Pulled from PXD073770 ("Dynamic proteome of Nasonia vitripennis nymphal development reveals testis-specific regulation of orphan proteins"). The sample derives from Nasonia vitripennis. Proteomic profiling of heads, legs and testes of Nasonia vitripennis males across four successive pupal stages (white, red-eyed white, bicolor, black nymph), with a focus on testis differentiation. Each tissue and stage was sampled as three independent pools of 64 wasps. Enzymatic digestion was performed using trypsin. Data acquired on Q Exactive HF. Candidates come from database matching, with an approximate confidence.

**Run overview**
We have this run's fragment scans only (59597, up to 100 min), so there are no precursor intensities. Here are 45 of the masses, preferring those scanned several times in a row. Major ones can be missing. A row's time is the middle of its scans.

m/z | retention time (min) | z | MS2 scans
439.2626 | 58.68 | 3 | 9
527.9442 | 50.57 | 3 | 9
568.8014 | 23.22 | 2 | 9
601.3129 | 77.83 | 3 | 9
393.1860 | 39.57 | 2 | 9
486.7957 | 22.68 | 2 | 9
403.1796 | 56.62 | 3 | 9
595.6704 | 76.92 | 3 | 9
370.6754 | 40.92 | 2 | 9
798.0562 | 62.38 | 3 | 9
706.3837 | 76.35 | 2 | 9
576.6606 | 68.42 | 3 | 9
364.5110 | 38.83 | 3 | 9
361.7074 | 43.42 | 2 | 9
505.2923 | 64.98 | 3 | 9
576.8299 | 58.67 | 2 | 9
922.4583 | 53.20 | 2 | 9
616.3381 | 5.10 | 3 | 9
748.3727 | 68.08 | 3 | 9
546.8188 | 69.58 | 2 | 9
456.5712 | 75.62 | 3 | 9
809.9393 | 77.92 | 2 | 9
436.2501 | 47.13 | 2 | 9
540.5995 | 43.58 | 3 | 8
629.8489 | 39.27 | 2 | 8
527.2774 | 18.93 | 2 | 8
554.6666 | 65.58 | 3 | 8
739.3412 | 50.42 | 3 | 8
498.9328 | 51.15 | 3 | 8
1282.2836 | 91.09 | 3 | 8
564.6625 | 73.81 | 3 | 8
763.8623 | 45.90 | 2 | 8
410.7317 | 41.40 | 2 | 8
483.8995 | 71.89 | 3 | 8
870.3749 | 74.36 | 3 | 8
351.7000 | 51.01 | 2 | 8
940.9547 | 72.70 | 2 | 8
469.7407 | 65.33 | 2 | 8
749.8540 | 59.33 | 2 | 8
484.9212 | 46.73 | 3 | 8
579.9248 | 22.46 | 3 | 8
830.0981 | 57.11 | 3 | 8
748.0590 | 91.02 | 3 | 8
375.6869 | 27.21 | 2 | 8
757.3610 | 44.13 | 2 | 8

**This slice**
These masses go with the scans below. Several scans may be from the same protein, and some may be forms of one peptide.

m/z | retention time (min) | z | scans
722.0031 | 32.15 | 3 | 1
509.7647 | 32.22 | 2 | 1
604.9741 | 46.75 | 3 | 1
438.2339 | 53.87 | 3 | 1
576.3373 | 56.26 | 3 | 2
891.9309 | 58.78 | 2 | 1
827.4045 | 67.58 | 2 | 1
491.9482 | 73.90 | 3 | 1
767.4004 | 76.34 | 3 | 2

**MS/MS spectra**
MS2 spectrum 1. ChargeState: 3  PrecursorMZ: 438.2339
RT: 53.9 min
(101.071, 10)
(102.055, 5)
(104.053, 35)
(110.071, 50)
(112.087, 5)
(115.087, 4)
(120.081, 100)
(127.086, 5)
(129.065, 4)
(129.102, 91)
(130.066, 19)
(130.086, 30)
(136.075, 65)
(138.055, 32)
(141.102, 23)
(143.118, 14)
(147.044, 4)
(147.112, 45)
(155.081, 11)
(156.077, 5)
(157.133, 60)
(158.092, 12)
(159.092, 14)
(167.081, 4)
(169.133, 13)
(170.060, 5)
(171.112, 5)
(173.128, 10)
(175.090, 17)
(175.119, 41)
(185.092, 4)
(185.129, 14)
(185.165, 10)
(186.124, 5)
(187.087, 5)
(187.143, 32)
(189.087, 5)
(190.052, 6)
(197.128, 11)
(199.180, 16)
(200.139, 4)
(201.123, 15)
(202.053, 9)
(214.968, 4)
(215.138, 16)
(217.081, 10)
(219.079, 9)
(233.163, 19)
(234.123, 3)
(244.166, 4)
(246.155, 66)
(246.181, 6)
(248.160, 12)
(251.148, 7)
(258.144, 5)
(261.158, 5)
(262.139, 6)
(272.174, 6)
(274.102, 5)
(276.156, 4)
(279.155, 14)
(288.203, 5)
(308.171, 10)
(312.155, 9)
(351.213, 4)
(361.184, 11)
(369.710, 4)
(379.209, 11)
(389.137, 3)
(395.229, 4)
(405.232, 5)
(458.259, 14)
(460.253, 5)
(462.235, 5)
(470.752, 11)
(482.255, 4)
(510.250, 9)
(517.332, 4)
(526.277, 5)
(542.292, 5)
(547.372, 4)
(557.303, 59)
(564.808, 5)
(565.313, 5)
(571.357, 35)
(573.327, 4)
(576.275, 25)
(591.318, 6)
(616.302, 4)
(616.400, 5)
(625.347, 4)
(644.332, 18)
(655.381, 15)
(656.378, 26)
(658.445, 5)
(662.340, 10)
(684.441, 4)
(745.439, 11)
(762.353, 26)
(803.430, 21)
Interpretation: MAGLHFVPVDAR [firm]
Protein: THO complex subunit 5 (100123658, A0A7M7G8L1)
Fragment matches:
120.081 imm. F
246.155 y2
557.303 y5
110.071 imm. H
175.119 y1
104.053 imm. M
656.378 y6
803.430 y7
175.090 a2
279.155 y5++
158.092 y1-NH3
379.209 internal-AGLH
470.752 y8++
361.184 y3
308.171 internal-GLH
510.250 b5
312.155 internal-PVD
591.318 y11++
112.087 imm. R-NH3
460.253 y4
462.235 y8-NH3++
482.255 a5

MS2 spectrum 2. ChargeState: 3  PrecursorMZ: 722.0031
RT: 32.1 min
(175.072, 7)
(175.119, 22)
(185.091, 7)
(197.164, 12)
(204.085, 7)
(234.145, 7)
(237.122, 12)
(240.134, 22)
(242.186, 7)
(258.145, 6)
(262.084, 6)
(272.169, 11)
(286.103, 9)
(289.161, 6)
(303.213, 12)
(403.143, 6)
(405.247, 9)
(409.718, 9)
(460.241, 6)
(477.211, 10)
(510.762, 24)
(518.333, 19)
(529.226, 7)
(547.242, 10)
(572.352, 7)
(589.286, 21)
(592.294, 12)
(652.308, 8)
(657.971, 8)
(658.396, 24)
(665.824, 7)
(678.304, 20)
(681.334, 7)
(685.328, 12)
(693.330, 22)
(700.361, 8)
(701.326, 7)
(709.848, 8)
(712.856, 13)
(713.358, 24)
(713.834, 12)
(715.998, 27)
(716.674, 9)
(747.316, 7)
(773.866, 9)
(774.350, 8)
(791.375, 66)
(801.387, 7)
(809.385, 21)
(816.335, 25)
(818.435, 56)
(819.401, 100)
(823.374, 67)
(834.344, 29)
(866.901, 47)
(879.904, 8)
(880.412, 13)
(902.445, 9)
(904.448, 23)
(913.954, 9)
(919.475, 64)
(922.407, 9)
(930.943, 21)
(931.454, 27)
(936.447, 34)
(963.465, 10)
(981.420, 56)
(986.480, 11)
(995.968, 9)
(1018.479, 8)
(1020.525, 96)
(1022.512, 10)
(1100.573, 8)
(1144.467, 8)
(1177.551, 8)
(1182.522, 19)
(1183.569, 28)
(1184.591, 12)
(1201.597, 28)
Interpretation: SSEKDAESFYTTC(cam)NQIRK [firm]
Protein: THO complex subunit 5 (100123658, A0A7M7G8L1)
Fragment matches:
1020.525 y8
919.475 y7
818.435 y6
981.420 b9
866.901 y14++
834.344 b8
1183.569 y9
715.998 p-H2O+++
816.335 b8-H2O
510.762 y8++
658.396 y5
240.134 internal-EK-H2O
930.943 y15++
809.385 y13++
303.213 y2
592.294 y9++
986.480 y16-H2O++
547.242 b5
902.445 y7-NH3
286.103 b3-H2O
922.407 b16-H2O++
773.866 y12++
409.718 y6++
1144.467 b10
529.226 b5-H2O
665.824 y10++
175.072 b2
747.316 b7
460.241 y7++
258.145 internal-EK
403.143 internal-DAES
262.084 internal-TC(cam)

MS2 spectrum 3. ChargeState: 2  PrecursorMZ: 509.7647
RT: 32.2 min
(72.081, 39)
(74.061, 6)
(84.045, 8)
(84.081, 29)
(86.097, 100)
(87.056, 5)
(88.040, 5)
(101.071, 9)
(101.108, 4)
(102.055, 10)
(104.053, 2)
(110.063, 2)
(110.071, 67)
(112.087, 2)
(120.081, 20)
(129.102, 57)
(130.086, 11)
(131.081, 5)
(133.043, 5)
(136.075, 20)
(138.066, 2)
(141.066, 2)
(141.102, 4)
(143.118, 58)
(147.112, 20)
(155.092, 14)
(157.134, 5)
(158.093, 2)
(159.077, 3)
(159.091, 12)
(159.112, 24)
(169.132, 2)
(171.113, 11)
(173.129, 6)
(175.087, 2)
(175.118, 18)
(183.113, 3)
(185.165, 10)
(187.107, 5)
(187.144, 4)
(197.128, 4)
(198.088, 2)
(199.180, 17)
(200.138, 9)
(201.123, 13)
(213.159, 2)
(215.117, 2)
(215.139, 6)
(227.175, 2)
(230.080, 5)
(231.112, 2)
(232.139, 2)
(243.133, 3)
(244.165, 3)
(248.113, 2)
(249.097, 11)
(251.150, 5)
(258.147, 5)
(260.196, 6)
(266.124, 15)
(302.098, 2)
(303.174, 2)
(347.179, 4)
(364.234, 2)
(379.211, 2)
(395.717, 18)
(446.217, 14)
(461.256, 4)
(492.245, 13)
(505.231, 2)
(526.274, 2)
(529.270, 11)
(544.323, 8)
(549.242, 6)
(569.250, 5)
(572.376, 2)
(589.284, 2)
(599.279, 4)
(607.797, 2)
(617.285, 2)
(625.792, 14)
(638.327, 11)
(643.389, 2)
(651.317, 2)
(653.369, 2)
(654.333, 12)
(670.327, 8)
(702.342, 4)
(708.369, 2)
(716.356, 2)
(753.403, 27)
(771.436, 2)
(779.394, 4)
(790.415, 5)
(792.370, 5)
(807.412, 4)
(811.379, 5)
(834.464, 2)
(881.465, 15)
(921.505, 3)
Interpretation: HQVQFFGR [firm]
Protein: Probable ATP-dependent RNA helicase DDX23 (100117972, A0A7M7LLK9)
Fragment matches:
110.071 imm. H
72.081 imm. V
753.403 y6
120.081 imm. F
175.118 y1
266.124 b2
881.465 y7
654.333 y5
249.097 b2-NH3
101.071 imm. Q
84.045 imm. Q-NH3
347.179 b3-H2O
158.093 y1-NH3
112.087 imm. R-NH3
526.274 y4
248.113 b2-H2O
215.117 y2-NH3
379.211 y3
232.139 y2

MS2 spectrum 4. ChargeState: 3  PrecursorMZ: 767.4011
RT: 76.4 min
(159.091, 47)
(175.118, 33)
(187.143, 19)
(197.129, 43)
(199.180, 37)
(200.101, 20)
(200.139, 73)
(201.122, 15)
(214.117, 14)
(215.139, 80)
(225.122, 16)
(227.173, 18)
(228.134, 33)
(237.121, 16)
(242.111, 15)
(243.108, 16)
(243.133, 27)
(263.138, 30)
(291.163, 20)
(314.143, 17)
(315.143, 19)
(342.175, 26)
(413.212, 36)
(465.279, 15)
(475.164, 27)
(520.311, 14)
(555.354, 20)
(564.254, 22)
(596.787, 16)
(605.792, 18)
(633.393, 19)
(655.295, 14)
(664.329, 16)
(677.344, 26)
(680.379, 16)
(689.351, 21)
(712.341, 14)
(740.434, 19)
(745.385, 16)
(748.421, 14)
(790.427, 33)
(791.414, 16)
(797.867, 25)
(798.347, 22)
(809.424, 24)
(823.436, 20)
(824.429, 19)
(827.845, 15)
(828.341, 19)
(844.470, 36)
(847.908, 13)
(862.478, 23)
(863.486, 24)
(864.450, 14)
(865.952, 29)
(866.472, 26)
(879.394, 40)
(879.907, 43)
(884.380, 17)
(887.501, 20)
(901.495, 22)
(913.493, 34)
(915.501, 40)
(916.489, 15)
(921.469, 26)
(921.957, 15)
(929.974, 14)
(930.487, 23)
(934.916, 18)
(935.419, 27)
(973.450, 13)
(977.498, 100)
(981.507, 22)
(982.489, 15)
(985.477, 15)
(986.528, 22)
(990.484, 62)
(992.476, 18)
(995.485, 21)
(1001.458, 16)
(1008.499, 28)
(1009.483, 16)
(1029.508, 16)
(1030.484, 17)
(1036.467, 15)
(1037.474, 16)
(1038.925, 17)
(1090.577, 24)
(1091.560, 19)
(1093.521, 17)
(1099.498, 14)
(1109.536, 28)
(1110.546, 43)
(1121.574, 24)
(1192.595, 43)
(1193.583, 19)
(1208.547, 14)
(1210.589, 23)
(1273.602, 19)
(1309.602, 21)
Interpretation: ELAQQIEEETNKFGQPLGIR [good]
Protein: Probable ATP-dependent RNA helicase DDX23 (100117972, A0A7M7LLK9)
Fragment matches:
215.139 a2
175.118 y1
865.952 y15++
243.133 b2
921.469 y16-NH3++
809.424 y14++
555.354 y5
887.501 y8
740.434 y7
225.122 b2-H2O
680.379 y12++
921.957 b16++
929.974 y16++

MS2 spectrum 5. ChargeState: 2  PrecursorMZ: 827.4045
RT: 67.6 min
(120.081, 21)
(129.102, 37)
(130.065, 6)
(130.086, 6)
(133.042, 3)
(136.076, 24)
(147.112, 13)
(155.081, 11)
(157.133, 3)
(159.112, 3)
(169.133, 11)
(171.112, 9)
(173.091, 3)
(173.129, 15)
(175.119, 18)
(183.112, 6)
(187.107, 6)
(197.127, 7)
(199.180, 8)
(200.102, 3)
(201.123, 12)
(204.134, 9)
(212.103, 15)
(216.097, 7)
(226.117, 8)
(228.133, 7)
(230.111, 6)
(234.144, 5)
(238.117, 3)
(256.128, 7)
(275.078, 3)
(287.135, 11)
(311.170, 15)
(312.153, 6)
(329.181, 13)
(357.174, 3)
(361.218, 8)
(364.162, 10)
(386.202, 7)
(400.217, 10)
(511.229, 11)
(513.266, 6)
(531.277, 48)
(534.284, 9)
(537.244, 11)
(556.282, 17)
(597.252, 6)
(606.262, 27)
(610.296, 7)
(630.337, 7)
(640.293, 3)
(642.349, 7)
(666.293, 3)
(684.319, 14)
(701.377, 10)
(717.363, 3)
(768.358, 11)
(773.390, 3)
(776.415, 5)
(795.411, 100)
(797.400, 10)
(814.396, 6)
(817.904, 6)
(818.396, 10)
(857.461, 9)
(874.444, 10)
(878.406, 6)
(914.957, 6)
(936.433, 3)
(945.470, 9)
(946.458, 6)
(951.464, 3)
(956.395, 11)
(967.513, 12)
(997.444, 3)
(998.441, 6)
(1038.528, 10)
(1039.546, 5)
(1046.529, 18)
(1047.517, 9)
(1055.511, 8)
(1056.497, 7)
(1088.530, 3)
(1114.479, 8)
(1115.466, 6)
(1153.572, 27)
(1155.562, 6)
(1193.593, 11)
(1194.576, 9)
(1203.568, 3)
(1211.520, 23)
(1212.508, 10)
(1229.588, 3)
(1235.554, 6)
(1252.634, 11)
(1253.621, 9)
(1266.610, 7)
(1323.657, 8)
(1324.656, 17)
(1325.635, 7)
Interpretation: QTVMFTATMPAAVER at M+1 [good]
Protein: Probable ATP-dependent RNA helicase DDX23 (100117972, A0A7M7LLK9)
Fragment matches:
120.081 imm. F
1046.529 y10
175.119 y1
1324.656 y12
212.103 b2-H2O
311.170 b3-H2O
329.181 b3
287.135 y2-NH3
1193.593 y11
874.444 y8
818.396 p-NH3++
945.470 y9
642.349 y6
386.202 y3-NH3
817.904 p-H2O++
312.153 b3-NH3
230.111 b2
773.390 y7

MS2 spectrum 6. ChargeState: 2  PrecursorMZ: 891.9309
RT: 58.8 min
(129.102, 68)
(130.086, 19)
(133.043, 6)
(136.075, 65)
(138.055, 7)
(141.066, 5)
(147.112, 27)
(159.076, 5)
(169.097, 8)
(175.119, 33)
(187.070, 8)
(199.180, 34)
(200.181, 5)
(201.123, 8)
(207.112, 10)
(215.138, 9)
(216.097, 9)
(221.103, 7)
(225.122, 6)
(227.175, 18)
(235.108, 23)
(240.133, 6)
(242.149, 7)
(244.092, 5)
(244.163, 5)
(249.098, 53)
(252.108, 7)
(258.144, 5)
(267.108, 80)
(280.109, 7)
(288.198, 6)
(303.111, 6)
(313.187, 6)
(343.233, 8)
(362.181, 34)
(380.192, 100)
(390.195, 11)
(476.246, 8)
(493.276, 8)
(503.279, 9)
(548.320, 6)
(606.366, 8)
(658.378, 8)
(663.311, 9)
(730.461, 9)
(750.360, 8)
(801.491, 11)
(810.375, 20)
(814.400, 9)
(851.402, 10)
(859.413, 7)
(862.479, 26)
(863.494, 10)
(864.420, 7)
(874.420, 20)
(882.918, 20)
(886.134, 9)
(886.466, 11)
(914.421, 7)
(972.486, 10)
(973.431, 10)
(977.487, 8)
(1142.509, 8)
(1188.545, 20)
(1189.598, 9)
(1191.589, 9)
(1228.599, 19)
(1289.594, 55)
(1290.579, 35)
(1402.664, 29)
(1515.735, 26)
Interpretation: none found
Part of the spectrum fits: EHLITNTYFC(cam)LNEK [z=2] - y1 147.112, b2 267.108, b3 380.192, b4 493.276, y4 503.279, y5 663.311, y11 1402.664

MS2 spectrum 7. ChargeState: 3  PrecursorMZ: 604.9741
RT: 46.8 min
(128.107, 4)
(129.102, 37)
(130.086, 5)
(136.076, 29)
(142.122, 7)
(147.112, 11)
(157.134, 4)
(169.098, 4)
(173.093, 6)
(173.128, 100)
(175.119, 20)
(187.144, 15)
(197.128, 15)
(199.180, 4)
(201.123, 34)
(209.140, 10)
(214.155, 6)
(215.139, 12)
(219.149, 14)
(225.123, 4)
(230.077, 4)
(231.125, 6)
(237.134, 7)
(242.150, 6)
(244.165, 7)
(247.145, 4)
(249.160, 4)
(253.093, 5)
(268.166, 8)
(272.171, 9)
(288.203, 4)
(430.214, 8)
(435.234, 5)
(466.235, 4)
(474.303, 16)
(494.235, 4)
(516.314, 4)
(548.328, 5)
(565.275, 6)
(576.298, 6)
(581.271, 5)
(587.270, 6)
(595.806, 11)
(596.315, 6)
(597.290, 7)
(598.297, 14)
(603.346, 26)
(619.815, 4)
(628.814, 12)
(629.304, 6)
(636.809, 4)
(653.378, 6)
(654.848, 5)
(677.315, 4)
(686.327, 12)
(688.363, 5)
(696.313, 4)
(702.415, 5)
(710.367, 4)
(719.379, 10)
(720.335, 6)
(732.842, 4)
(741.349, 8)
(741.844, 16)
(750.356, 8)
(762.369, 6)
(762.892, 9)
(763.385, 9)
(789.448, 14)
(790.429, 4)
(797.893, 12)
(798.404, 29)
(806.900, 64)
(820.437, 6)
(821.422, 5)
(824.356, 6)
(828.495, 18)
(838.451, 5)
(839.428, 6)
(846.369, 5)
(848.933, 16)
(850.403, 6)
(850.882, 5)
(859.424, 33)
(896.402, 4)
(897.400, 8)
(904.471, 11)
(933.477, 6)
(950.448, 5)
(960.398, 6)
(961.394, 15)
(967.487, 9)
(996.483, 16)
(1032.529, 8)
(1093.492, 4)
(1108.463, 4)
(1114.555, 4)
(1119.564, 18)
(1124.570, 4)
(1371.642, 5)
Interpretation: TVIQDHSQDSVESVLR [firm]
Protein: THO complex subunit 5 (100123658, A0A7M7G8L1)
Fragment matches:
173.128 a2
806.900 y14++
201.123 b2
603.346 y5
175.119 y1
1119.564 y10
474.303 y4
741.844 y13-NH3++
789.448 y7
628.814 y11++
686.327 y12++
797.893 y14-H2O++
904.471 y8
741.349 y13-H2O++
750.356 y13++
1032.529 y9
702.415 y6
1371.642 y12
288.203 y2
494.235 internal-IQDH
1093.492 b10-H2O

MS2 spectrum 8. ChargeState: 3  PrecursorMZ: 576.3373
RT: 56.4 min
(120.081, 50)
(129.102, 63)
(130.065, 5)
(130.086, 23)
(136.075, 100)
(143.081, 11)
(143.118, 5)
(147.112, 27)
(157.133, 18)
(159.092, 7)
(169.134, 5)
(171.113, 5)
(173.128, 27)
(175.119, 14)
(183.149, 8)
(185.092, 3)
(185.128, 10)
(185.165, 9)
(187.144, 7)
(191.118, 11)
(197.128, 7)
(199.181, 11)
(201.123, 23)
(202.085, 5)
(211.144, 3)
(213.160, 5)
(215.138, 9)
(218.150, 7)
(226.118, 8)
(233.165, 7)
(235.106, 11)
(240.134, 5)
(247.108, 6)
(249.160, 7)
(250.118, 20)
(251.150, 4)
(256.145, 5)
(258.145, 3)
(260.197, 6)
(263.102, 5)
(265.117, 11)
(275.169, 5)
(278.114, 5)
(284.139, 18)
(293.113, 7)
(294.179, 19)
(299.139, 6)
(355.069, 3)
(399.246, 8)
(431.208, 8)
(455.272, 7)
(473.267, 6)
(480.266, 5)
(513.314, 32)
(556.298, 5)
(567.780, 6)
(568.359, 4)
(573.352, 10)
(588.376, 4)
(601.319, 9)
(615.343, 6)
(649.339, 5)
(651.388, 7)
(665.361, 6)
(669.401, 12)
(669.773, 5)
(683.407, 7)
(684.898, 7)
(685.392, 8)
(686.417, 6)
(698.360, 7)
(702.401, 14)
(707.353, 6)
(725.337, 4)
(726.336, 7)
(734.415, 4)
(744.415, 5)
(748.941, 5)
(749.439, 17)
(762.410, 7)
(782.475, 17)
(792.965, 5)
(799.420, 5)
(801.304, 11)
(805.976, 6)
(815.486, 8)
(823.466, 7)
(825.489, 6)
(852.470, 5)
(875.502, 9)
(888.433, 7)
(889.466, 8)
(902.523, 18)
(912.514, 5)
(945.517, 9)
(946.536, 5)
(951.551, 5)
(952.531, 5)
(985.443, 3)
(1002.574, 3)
Interpretation: AASKKEPLSLEELLAK [firm]
Protein: Probable ATP-dependent RNA helicase DDX23 (100117972, A0A7M7LLK9)
Fragment matches:
129.102 y1-H2O
147.112 y1
130.086 y1-NH3
201.123 y2-NH3
902.523 y8
749.439 y13++
702.401 y6
143.081 b2
573.352 y5
815.486 y7
685.392 y12++
399.246 y7-H2O++
218.150 y2
825.489 b8
615.343 b6
912.514 b9
792.965 y14++
Likely also present: RGQLLTLYGHSLQLK [z=3] - y2 260.197, b4 455.272, b5 568.359, b6 669.401, y8 945.517, b9 1002.574

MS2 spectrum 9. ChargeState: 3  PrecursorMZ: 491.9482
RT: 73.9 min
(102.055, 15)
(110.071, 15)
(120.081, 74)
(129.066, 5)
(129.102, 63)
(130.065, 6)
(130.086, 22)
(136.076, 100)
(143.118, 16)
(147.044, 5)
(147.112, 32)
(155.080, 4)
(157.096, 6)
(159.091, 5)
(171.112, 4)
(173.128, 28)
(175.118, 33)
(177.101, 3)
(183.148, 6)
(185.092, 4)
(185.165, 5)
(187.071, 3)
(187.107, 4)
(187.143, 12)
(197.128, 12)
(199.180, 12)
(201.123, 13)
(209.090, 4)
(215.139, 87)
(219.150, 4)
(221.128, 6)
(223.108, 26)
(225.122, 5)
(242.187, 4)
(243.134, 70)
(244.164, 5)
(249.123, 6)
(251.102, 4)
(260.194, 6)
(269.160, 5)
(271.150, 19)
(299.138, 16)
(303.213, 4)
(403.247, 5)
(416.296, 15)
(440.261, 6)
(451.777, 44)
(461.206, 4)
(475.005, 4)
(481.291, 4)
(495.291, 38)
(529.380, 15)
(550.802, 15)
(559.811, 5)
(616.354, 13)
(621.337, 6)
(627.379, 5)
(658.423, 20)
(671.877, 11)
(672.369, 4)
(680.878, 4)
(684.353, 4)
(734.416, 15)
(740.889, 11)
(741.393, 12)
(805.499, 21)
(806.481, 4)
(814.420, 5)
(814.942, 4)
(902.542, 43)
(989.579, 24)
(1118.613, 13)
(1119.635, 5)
Interpretation: IELESPFEIIKR [firm]
Protein: Exocyst complex component 3 (100118777, A0A7M7G3I5)
Fragment matches:
215.139 a2
120.081 imm. F
243.134 b2
451.777 y7++
902.542 y7
495.291 y8++
175.118 y1
989.579 y8
805.499 y6
658.423 y5
102.055 imm. E
550.802 y9-H2O++
529.380 y4
416.296 y3
616.354 y10++
1118.613 y9
671.877 y11-H2O++
157.096 internal-SP-CO
559.811 y9++
403.247 y6++
225.122 b2-H2O
672.369 y11-NH3++
303.213 y2
185.092 internal-SP
680.878 y11++
242.187 internal-IK

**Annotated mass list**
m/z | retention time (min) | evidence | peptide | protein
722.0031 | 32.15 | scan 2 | SSEKDAESFYTTC(cam)NQIRK | THO complex subunit 5 (A0A7M7G8L1)
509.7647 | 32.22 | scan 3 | HQVQFFGR | Probable ATP-dependent RNA helicase DDX23 (A0A7M7LLK9)
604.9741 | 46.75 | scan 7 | TVIQDHSQDSVESVLR | THO complex subunit 5 (A0A7M7G8L1)
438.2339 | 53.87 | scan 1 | MAGLHFVPVDAR | THO complex subunit 5 (A0A7M7G8L1)
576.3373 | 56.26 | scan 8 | AASKKEPLSLEELLAK | Probable ATP-dependent RNA helicase DDX23 (A0A7M7LLK9)
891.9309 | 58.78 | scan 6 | unlabelled | -
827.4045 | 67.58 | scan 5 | QTVMFTATMPAAVER at M+1 | Probable ATP-dependent RNA helicase DDX23 (A0A7M7LLK9)
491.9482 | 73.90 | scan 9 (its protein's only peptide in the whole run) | IELESPFEIIKR | Exocyst complex component 3 (A0A7M7G3I5) (rests on one peptide)
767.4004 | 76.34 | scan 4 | ELAQQIEEETNKFGQPLGIR | Probable ATP-dependent RNA helicase DDX23 (A0A7M7LLK9)

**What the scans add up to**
- Scans 1, 2 and 7: 3 peptides of THO complex subunit 5 (100123658, A0A7M7G8L1). These scans cover residues 48-65, 455-466 and 470-485 of its 673 residues.
- Scans 3, 4, 5 and 8: 4 peptides of Probable ATP-dependent RNA helicase DDX23 (100117972, A0A7M7LLK9). These scans cover residues 148-163, 296-303, 481-500 and 602-616 of its 821 residues.